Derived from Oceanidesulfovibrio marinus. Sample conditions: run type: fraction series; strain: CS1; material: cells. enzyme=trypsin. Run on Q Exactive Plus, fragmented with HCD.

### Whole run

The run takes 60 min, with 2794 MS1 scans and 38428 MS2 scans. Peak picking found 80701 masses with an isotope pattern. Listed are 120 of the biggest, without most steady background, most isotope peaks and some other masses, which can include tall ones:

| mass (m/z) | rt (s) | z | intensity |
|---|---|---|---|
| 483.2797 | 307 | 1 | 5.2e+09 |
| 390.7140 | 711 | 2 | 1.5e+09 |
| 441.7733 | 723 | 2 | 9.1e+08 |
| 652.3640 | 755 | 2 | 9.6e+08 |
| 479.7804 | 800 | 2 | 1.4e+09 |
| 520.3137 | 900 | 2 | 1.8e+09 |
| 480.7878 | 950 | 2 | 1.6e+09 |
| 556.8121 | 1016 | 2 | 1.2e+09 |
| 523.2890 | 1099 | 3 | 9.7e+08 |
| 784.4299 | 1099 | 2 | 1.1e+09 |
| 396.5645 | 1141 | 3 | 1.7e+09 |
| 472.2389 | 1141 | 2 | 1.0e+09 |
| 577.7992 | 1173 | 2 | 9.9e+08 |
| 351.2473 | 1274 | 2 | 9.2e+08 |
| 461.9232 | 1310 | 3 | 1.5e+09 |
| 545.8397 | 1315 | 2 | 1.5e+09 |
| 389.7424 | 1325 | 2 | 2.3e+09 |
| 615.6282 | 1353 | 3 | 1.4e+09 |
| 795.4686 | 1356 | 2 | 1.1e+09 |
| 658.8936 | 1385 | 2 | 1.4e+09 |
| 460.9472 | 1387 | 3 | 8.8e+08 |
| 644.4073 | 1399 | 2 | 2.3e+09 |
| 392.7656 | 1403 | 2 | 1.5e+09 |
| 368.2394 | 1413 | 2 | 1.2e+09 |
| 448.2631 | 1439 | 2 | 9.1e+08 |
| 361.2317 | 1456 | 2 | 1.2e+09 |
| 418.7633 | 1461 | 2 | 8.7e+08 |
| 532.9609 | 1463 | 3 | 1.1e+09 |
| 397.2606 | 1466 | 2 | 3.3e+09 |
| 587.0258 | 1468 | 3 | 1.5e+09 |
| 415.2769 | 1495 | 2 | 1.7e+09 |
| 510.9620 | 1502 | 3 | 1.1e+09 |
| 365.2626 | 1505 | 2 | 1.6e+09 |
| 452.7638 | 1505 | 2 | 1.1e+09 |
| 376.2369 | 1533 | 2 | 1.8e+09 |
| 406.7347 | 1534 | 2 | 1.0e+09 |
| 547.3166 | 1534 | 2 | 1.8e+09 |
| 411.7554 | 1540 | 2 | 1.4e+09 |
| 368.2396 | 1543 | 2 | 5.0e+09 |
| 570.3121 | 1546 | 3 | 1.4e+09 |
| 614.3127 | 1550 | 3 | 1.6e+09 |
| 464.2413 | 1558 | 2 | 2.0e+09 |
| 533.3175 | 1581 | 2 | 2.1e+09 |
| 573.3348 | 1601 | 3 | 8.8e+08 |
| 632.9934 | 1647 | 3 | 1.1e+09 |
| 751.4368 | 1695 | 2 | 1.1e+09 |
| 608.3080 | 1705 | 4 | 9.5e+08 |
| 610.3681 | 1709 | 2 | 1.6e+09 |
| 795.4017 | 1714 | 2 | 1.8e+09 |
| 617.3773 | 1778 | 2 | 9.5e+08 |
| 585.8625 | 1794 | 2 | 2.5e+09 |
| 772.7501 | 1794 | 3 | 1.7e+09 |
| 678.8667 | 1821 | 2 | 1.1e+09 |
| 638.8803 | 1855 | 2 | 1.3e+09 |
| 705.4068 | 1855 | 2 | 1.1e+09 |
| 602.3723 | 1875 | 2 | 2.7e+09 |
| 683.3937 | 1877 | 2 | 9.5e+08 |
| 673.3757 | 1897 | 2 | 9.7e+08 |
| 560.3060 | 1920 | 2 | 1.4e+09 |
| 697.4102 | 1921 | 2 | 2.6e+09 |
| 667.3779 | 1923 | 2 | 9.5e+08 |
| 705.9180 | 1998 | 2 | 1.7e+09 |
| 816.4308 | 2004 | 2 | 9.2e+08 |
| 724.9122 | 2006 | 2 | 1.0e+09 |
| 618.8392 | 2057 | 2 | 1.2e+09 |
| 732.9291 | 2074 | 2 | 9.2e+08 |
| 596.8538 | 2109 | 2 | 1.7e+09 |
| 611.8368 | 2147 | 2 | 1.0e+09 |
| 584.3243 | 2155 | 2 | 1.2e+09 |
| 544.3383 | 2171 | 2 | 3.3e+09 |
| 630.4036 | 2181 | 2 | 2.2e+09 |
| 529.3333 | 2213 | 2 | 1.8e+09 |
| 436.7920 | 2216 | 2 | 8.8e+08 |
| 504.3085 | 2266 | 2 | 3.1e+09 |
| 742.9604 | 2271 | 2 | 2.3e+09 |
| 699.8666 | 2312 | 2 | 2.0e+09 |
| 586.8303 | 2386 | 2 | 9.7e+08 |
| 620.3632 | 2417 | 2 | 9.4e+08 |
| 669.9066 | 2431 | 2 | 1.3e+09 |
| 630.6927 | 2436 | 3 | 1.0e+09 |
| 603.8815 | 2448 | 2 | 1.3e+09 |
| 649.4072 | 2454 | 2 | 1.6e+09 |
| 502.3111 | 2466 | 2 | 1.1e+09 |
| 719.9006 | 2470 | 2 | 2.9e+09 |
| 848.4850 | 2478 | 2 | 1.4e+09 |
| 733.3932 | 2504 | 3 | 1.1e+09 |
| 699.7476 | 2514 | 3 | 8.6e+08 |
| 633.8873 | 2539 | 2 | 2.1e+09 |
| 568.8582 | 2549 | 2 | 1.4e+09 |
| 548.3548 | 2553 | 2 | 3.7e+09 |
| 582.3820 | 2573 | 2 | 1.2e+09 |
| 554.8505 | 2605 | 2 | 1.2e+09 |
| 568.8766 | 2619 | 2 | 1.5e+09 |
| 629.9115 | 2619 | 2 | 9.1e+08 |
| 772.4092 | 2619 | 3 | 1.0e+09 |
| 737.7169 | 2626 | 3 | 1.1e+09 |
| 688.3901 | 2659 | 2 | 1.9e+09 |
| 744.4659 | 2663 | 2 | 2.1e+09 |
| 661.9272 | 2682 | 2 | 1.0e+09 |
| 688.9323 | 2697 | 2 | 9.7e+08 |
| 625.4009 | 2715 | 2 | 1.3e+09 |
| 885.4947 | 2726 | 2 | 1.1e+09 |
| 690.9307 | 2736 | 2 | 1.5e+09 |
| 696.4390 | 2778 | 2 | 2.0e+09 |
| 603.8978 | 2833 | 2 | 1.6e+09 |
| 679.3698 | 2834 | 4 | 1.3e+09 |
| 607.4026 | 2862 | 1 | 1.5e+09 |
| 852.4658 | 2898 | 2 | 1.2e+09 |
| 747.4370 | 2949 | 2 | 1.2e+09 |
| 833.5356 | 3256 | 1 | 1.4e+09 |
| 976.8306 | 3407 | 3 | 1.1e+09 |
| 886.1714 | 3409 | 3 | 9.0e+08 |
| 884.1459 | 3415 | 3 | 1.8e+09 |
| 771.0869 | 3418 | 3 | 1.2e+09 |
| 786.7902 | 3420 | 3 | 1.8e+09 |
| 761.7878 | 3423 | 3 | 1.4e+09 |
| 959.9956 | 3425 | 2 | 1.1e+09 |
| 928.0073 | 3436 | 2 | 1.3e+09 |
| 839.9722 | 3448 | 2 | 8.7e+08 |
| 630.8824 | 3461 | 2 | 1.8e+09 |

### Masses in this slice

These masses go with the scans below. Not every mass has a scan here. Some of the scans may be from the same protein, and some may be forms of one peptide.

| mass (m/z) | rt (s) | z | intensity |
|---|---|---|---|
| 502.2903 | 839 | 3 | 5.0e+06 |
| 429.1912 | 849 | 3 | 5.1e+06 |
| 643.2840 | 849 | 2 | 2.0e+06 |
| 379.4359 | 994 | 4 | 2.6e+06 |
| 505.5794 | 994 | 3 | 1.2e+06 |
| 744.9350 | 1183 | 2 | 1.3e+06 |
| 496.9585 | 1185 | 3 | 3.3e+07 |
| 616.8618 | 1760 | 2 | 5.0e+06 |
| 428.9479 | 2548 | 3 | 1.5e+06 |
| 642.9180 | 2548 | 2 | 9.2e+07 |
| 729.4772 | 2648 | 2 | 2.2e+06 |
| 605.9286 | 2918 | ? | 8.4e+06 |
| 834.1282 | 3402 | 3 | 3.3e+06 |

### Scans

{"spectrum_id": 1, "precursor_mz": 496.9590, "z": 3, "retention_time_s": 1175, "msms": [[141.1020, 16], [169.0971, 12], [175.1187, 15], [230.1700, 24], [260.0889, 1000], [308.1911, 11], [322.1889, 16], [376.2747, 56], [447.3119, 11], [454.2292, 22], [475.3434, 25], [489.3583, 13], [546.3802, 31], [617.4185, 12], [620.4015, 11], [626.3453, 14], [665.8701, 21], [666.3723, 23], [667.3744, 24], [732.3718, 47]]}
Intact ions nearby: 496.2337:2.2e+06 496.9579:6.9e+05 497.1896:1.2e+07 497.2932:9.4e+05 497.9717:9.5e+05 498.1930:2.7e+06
Marked peaks: 230.17 = whole tag | 322.19 = b3++ | 376.27 = y1 | 489.36 = y2 | 620.40 = y3 | 626.35 = b3-NH3
Peptide call: [TMT6plex]-QREPEMLK[TMT6plex], 0.90
Protein: Isoleucine--tRNA ligase (ileS, A0A6P1ZMJ1)

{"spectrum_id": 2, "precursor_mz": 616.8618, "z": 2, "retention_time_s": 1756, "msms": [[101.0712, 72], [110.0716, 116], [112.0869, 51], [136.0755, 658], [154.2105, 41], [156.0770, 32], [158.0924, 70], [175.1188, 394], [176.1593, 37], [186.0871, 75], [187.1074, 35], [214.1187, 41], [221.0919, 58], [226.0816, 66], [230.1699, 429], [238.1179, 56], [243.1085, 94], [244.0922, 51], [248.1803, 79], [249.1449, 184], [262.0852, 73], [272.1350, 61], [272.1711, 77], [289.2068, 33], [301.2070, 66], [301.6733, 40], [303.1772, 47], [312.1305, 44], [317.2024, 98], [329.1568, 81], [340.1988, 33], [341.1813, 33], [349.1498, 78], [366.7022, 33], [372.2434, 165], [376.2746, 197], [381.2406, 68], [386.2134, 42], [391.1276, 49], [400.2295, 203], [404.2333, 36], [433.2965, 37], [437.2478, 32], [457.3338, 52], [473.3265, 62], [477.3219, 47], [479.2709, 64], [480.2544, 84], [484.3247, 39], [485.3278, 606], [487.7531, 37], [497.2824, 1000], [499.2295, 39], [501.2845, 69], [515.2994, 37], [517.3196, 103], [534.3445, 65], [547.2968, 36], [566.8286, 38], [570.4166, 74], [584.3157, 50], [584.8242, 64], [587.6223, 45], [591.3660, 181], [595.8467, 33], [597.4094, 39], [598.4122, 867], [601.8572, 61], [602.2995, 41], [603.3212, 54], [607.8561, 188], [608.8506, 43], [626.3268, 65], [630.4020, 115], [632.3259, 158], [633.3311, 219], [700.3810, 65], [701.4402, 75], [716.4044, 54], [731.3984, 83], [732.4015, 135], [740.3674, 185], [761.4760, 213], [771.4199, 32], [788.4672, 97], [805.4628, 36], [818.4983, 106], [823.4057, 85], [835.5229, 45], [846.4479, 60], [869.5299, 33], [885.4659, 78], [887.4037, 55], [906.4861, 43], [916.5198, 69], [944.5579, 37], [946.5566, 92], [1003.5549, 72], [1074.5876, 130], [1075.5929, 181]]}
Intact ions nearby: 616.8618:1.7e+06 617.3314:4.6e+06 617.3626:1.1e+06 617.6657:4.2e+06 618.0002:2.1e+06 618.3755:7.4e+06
Marked peaks: 112.09 = Imm-R-NH3 | 158.09 = y1-NH3 | 175.12 = y1 | 230.17 = whole tag | 272.14 = y2-NH3 | 289.21 = a1 | 317.20 = b1 | 329.16 = y3-NH3 | 404.23 = b2 | 517.32 = b3 | 603.32 = y6 | 607.86 = precursor-H2O++ | 630.40 = b4 | 701.44 = b5 | 716.40 = y7 | 788.47 = b6 | 869.53 = b7-H2O | 916.52 = y9 | 944.56 = b8
Peptide call: [TMT6plex]-SSLLASVGNR, 0.90
Protein: Isoleucine--tRNA ligase (ileS, A0A6P1ZMJ1)

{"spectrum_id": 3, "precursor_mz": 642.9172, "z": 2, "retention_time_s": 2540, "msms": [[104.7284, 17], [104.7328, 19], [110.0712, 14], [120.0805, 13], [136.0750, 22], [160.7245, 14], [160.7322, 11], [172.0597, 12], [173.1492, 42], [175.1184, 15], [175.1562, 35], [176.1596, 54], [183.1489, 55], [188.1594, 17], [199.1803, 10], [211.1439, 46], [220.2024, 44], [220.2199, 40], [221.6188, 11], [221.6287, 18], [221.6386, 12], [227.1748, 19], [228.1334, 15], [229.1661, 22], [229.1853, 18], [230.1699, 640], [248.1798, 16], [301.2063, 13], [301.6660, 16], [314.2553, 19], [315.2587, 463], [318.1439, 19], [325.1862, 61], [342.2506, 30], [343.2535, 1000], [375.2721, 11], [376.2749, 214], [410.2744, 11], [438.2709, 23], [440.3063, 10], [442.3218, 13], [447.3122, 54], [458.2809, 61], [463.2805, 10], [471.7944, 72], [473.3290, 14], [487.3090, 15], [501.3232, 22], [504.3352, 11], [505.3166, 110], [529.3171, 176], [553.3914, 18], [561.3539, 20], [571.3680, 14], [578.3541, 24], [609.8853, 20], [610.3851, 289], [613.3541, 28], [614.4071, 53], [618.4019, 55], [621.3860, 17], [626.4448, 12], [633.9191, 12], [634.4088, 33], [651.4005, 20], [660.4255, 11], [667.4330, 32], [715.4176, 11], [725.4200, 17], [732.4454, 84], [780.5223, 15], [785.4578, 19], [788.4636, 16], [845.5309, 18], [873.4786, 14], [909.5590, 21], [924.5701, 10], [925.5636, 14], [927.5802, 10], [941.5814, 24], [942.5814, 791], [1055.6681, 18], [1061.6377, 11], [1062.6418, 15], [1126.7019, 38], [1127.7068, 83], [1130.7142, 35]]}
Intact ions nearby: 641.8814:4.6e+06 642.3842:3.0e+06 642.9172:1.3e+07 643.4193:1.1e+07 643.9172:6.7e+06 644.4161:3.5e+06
Marked peaks: 183.15 = internal-PL-CO | 211.14 = internal-PL | 228.13 = internal-LN | 230.17 = whole tag | 315.26 = a1 | 325.19 = internal-PLN | 343.25 = b1 | 376.27 = y1 | 438.27 = internal-PLNI | 440.31 = b2 | 463.28 = y6-NH3++ | 471.79 = y6++ | 487.31 = y2-H2O | 505.32 = y2 | 553.39 = b3 | 618.40 = y3 | 634.41 = precursor-NH3++ | 667.43 = b4 | 715.42 = y4-NH3 | 732.45 = y4 | 780.52 = b5 | 845.53 = y5 | 909.56 = b6 | 924.57 = y6-H2O | 925.56 = y6-NH3 | 942.58 = y6
Peptide call: [TMT6plex]-IPLNIEK[TMT6plex], 0.99
Protein: Uncharacterized protein (DQK91_15585, A0A6P1ZGZ1)

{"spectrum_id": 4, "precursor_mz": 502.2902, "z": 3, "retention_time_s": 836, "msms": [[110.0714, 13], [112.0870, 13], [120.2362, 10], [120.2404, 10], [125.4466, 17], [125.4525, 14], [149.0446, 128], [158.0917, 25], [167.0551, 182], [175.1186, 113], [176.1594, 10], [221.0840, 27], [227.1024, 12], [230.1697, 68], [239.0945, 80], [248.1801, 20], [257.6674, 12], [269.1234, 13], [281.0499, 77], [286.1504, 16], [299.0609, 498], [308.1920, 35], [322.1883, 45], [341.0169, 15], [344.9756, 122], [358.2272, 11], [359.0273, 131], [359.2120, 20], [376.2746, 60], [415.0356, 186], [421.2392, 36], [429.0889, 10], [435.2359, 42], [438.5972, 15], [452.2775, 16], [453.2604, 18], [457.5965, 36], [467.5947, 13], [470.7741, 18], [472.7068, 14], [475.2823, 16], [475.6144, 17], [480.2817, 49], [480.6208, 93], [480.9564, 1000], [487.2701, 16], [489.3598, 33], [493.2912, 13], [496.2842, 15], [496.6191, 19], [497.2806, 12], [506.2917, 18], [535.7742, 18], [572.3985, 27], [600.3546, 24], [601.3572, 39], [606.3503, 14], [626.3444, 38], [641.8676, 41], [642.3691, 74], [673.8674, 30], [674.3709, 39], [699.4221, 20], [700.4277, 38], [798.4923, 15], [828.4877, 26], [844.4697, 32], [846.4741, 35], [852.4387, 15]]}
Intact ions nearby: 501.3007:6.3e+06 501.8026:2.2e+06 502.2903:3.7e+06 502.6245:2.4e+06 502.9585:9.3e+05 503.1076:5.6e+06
Against scan 1, the neutral mass is about 15.99 Da heavier. Recurring here: scan 1's b3++, y1 and y2.
Marked peaks: 112.09 = Imm-R-NH3 | 230.17 = whole tag | 257.67 = b2++ | 322.19 = b3++ | 358.23 = b1 | 376.27 = y1 | 435.24 = b5++ | 480.96 = precursor-CH4SO+++ | 489.36 = y2 | 496.28 = precursor-H2O+++ | 496.62 = precursor-H2O+++ 13C | 572.40 = y3-CH4SO | 626.34 = b3-NH3 | 798.49 = y5-CH4SO | 844.47 = y5-H2O | 852.44 = b5-NH3
Peptide call: [TMT6plex]-QREPEM[Oxidation]LK[TMT6plex], 0.90
Protein: Isoleucine--tRNA ligase (ileS, A0A6P1ZMJ1)

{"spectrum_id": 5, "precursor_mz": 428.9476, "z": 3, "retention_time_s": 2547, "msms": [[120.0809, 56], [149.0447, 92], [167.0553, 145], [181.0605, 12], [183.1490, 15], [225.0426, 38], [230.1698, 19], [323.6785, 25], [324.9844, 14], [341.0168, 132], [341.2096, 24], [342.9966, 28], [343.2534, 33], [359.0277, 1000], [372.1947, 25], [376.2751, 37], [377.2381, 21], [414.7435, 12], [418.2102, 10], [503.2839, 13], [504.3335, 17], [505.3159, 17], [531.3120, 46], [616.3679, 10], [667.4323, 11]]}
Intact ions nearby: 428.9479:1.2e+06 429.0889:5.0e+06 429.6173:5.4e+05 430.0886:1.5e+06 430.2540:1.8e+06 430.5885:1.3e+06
Same neutral mass as scan 3, at another charge and at about the same time. Shared peaks include scan 3's b1, b4, y1 and y2.
Marked peaks: 230.17 = whole tag | 343.25 = b1 | 376.28 = y1 | 505.32 = y2 | 667.43 = b4
Peptide call: [TMT6plex]-IPLNIEK[TMT6plex], 0.90
Protein: Uncharacterized protein (DQK91_15585, A0A6P1ZGZ1)

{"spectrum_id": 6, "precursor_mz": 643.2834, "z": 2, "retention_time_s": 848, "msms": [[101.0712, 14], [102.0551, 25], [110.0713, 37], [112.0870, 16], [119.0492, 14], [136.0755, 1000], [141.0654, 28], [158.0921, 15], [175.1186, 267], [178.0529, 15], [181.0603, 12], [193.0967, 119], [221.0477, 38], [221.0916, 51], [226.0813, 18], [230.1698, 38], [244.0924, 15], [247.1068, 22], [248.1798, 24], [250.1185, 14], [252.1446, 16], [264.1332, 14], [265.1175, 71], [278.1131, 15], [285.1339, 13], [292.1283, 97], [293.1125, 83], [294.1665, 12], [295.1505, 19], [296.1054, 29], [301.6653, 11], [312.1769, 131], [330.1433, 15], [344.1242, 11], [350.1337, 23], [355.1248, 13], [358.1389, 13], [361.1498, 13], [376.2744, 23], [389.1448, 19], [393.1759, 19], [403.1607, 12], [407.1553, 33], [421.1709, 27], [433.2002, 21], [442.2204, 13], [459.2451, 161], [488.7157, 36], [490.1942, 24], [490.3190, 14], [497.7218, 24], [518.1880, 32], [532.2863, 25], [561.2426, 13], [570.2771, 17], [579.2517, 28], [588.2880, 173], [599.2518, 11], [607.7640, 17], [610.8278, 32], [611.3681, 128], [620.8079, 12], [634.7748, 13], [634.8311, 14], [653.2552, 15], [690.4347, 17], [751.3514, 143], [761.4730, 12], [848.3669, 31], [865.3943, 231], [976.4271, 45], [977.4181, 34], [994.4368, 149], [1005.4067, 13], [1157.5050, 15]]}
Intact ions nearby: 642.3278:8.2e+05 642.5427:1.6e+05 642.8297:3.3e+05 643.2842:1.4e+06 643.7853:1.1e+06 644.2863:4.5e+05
Marked peaks: 101.07 = a2 | 102.06 = Imm-E | 110.07 = Imm-H | 112.09 = Imm-R-NH3 | 136.08 = Imm-Y | 158.09 = y1-NH3 | 175.12 = y1 | 193.10 = internal-GY-CO | 221.09 = internal-GY | 226.08 = internal-EN-H2O | 244.09 = internal-EN | 250.12 = internal-NY-CO | 264.13 = a3 | 265.12 = internal-YE-CO | 278.11 = internal-NY | 285.13 = internal-FH | 292.13 = b3 | 293.11 = internal-YE | 294.17 = y2-H2O | 295.15 = y2-NH3 | 312.18 = y2 | 350.13 = internal-GYE | 389.14 = internal-YEN-H2O | 393.18 = a4 | 403.16 = b4-H2O | 407.16 = internal-YEN | 421.17 = b4 | 433.20 = y6++ | 442.22 = y3-NH3 | 459.25 = y3 | 488.72 = y7-H2O++ | 497.72 = y7++ | 518.19 = b5-NH3 | 570.28 = y4-H2O | 579.25 = y8++ | 588.29 = y4 | 599.25 = y9-NH3++ | 607.76 = y9++ | 634.77 = precursor-NH3++ | 751.35 = y5 | 848.37 = y6-NH3 | 865.39 = y6 | 976.43 = y7-H2O | 977.42 = y7-NH3 | 994.44 = y7 | 1157.51 = y8
Peptide call: AGYENYEFHR, 0.99
Protein: Isoleucine--tRNA ligase (ileS, A0A6P1ZMJ1)

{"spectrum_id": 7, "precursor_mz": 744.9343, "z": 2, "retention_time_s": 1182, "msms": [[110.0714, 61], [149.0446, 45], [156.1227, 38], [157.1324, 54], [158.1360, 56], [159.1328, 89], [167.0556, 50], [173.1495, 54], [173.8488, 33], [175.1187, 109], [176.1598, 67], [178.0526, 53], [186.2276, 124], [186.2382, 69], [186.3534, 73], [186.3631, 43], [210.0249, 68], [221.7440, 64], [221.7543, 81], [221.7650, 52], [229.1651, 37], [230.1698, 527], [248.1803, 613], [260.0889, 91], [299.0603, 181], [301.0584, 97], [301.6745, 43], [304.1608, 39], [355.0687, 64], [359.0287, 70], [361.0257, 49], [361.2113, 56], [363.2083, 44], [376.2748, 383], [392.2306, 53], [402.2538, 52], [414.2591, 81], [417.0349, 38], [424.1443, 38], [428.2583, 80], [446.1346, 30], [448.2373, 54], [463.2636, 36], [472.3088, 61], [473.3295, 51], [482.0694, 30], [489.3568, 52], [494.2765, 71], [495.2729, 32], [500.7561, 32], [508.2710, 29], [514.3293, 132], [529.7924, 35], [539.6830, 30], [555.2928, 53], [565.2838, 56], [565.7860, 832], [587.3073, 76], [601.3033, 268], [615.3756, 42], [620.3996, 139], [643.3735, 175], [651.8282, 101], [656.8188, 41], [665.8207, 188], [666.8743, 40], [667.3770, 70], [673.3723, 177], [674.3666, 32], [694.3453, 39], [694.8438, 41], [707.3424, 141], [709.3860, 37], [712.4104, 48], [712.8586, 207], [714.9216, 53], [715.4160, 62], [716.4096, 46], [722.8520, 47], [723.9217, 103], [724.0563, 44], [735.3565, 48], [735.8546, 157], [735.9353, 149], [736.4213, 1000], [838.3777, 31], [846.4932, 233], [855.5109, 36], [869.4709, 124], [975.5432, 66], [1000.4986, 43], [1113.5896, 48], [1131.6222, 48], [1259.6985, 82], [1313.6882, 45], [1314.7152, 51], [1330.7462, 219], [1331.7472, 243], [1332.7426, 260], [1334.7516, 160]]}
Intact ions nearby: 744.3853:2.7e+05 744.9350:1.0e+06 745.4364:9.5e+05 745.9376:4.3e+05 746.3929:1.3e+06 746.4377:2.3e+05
Same neutral mass as scan 1, in a different charge state and at about the same time. The peaks in common include scan 1's y1, y2 and y3.
Marked peaks: 230.17 = whole tag | 376.27 = y1 | 489.36 = y2 | 500.76 = b6++ | 514.33 = b2 | 615.38 = a3 | 620.40 = y3 | 643.37 = b3 | 735.94 = precursor-H2O++ | 736.42 = precursor-NH3++ | 846.49 = y5 | 869.47 = b5 | 975.54 = y6 | 1000.50 = b6 | 1113.59 = b7 | 1131.62 = y7
Peptide call: [TMT6plex]-QREPEMLK[TMT6plex], 0.99
Protein: Isoleucine--tRNA ligase (ileS, A0A6P1ZMJ1)

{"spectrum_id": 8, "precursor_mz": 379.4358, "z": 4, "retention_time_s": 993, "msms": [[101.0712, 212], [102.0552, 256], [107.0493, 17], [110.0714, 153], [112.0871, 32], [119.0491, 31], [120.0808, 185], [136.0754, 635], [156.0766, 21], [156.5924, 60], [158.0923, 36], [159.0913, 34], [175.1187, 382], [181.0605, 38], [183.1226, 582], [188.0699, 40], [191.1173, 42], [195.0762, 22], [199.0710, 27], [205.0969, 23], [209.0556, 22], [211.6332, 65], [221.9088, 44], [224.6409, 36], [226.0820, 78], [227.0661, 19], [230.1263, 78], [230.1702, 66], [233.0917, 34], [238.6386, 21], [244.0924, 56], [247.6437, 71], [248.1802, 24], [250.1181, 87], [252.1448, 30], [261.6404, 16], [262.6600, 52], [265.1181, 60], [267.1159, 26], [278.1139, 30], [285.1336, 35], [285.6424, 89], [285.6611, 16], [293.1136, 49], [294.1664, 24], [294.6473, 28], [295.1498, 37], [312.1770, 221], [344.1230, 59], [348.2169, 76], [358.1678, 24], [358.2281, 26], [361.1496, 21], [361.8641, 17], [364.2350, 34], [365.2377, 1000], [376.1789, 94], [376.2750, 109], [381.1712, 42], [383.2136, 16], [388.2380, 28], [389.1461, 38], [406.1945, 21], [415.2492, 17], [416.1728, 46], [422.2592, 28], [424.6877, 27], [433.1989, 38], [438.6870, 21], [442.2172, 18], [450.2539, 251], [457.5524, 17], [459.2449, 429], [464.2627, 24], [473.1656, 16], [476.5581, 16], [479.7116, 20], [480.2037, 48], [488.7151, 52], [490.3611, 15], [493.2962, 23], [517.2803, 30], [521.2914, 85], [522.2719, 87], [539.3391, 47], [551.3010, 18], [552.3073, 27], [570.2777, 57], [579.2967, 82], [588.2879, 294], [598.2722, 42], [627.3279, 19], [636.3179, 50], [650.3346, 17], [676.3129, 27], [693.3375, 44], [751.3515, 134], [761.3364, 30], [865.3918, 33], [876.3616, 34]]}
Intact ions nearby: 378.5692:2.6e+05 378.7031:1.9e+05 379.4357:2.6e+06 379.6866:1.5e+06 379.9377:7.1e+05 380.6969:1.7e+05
Relative to scan 6, the neutral mass is about 229.16 Da heavier. Shared peaks include that scan's y1, y2, y3, y4, y5, y6 and y6++. Shifted by that mass: scan 6's b3 to 521.29, b4 to 650.33.
Marked peaks: 102.06 = Imm-E | 110.07 = Imm-H | 112.09 = Imm-R-NH3 | 120.08 = Imm-F | 136.08 = Imm-Y | 156.59 = y2++ | 158.09 = y1-NH3 | 175.12 = y1 | 230.13 = y3++ | 230.17 = whole tag | 285.64 = y4-H2O++ | 294.17 = y2-H2O | 294.65 = y4++ | 295.15 = y2-NH3 | 312.18 = y2 | 358.23 = b2 | 376.18 = y5++ | 424.69 = y6-NH3++ | 433.20 = y6++ | 442.22 = y3-NH3 | 459.24 = y3 | 488.72 = y7-H2O++ | 493.30 = a3 | 521.29 = b3 | 570.28 = y4-H2O | 588.29 = y4 | 650.33 = b4 | 751.35 = y5 | 865.39 = y6
Peptide call: [TMT6plex]-AGYENYEFHR, 0.99
Protein: Isoleucine--tRNA ligase (ileS, A0A6P1ZMJ1)

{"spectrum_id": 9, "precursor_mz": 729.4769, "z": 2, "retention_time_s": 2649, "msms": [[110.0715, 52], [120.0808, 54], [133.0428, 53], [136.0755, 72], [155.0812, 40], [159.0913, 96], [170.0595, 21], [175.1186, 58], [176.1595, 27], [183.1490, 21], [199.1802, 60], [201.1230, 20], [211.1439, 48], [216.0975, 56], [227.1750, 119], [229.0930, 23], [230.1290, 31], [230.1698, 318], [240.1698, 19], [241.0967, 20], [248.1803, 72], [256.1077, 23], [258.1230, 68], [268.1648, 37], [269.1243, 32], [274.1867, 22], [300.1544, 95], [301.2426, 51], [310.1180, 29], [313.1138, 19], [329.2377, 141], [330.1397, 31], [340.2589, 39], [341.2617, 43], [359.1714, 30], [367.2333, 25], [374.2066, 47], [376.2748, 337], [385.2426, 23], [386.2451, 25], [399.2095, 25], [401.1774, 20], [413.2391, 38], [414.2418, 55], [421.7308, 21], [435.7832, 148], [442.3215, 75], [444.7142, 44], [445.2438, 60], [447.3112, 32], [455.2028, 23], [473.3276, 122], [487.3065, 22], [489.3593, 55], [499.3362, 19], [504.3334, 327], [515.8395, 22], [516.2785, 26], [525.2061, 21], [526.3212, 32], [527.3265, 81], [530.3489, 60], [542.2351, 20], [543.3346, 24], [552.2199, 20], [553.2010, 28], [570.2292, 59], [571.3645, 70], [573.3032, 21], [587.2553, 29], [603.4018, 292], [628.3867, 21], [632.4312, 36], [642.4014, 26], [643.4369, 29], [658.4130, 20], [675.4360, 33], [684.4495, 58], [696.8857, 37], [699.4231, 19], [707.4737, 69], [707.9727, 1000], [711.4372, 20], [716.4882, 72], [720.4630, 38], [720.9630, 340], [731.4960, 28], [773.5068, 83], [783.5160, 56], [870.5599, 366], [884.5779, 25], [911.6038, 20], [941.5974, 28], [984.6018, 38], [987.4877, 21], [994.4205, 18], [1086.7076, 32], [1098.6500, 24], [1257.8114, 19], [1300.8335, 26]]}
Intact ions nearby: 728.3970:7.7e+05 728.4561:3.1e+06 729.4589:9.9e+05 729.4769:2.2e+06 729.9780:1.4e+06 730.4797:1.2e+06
Marked peaks: 230.17 = whole tag | 301.24 = a1 | 329.24 = b1 | 376.27 = y1 | 435.78 = y5-NH3++ | 442.32 = b2 | 487.31 = y2-H2O | 571.36 = b3 | 684.45 = b4 | 720.46 = precursor-H2O++ | 720.96 = precursor-NH3++ | 870.56 = y5-NH3
Peptide call: [TMT6plex]-VLELLREK[TMT6plex], 0.40
Protein: ParA family protein (DQK91_12880, A0A6P1ZEX7), if the peptide is right

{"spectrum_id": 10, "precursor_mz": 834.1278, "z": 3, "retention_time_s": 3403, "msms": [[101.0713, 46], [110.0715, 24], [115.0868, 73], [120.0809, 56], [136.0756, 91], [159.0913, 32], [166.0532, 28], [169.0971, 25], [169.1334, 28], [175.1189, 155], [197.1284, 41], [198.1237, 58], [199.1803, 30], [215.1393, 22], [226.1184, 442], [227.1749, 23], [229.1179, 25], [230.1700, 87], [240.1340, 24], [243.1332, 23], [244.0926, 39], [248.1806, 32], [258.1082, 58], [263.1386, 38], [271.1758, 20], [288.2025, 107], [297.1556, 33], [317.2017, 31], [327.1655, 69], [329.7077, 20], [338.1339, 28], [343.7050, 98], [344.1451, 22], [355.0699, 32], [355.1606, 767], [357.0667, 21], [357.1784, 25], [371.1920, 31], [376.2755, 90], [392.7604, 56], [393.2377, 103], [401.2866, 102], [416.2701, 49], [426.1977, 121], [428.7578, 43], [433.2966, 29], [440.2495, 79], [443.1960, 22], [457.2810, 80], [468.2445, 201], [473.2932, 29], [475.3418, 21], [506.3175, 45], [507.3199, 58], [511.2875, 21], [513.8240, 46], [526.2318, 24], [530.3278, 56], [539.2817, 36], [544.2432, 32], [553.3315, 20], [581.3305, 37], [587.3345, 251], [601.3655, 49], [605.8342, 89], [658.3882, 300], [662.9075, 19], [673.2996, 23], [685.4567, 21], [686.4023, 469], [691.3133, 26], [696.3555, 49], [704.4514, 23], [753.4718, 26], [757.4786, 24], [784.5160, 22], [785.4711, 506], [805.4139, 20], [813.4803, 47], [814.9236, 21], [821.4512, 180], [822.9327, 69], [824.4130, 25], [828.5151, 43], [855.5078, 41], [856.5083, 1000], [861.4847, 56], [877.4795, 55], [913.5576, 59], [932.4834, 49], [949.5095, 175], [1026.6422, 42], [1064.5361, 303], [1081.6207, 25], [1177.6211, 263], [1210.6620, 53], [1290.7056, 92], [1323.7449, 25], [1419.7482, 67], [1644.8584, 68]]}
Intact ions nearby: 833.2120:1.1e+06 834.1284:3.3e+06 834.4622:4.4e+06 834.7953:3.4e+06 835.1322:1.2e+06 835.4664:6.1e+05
Marked peaks: 101.07 = Imm-Q | 136.08 = Imm-Y | 169.10 = internal-AP | 175.12 = y1 | 198.12 = internal-PQ-CO | 199.18 = internal-II-CO | 215.14 = internal-EI-CO | 226.12 = internal-PQ | 227.17 = internal-II | 229.12 = internal-ID | 230.17 = whole tag | 243.13 = internal-EI | 244.09 = internal-DQ | 258.11 = internal-QE | 271.18 = y2-NH3 | 288.20 = y2 | 297.16 = internal-APQ | 317.20 = b1 | 355.16 = internal-PQE | 357.18 = internal-IDQ | 371.19 = internal-QEI | 401.29 = y3 | 416.27 = b2 | 426.20 = internal-APQE | 468.24 = internal-PQEI | 473.29 = b3 | 530.33 = y4 | 581.33 = internal-PQEII | 587.33 = b4 | 601.37 = y5 | 658.39 = y6 | 686.40 = b5 | 696.36 = internal-PQEIID | 757.48 = a6 | 785.47 = b6 | 821.45 = y7 | 822.93 = y14++ | 828.52 = a7 | 856.51 = b7 | 932.48 = y8-NH3 | 949.51 = y8 | 1064.54 = y9 | 1081.62 = b9 | 1177.62 = y10 | 1210.66 = b10 | 1290.71 = y11 | 1323.74 = b11 | 1419.75 = y12 | 1644.86 = y14
Peptide call: [TMT6plex]-SVGNVVAPQEIIDQYGAEILR, 0.99
Protein: Isoleucine--tRNA ligase (ileS, A0A6P1ZMJ1)

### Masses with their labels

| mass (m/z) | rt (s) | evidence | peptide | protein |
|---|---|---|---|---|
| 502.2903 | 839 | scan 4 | [TMT6plex]-QREPEM[Oxidation]LK[TMT6plex] | ileS |
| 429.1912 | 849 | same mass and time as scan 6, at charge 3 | AGYENYEFHR | ileS |
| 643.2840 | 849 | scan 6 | AGYENYEFHR | ileS |
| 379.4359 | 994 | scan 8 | [TMT6plex]-AGYENYEFHR | ileS |
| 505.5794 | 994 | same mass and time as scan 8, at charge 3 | [TMT6plex]-AGYENYEFHR | ileS |
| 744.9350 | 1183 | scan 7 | [TMT6plex]-QREPEMLK[TMT6plex] | ileS |
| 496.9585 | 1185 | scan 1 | [TMT6plex]-QREPEMLK[TMT6plex] | ileS |
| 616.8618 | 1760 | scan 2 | [TMT6plex]-SSLLASVGNR | ileS |
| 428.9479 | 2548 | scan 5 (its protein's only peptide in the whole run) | [TMT6plex]-IPLNIEK[TMT6plex] | Uncharacterized protein (A0A6P1ZGZ1) (rests on one peptide) |
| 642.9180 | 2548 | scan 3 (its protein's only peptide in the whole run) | [TMT6plex]-IPLNIEK[TMT6plex] | Uncharacterized protein (A0A6P1ZGZ1) (rests on one peptide) |
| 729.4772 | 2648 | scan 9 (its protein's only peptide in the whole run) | [TMT6plex]-VLELLREK[TMT6plex] (only a guess) | ParA family protein (A0A6P1ZEX7), if the peptide is right (rests on one peptide) |
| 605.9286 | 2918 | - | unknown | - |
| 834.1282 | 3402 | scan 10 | [TMT6plex]-SVGNVVAPQEIIDQYGAEILR | ileS |

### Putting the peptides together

- Scans 1, 2, 4, 6, 7, 8 and 10: 4 peptides of Isoleucine--tRNA ligase (ileS, A0A6P1ZMJ1). These scans cover residues 23-30, 585-594, 619-639 and 713-722 of its 949 residues.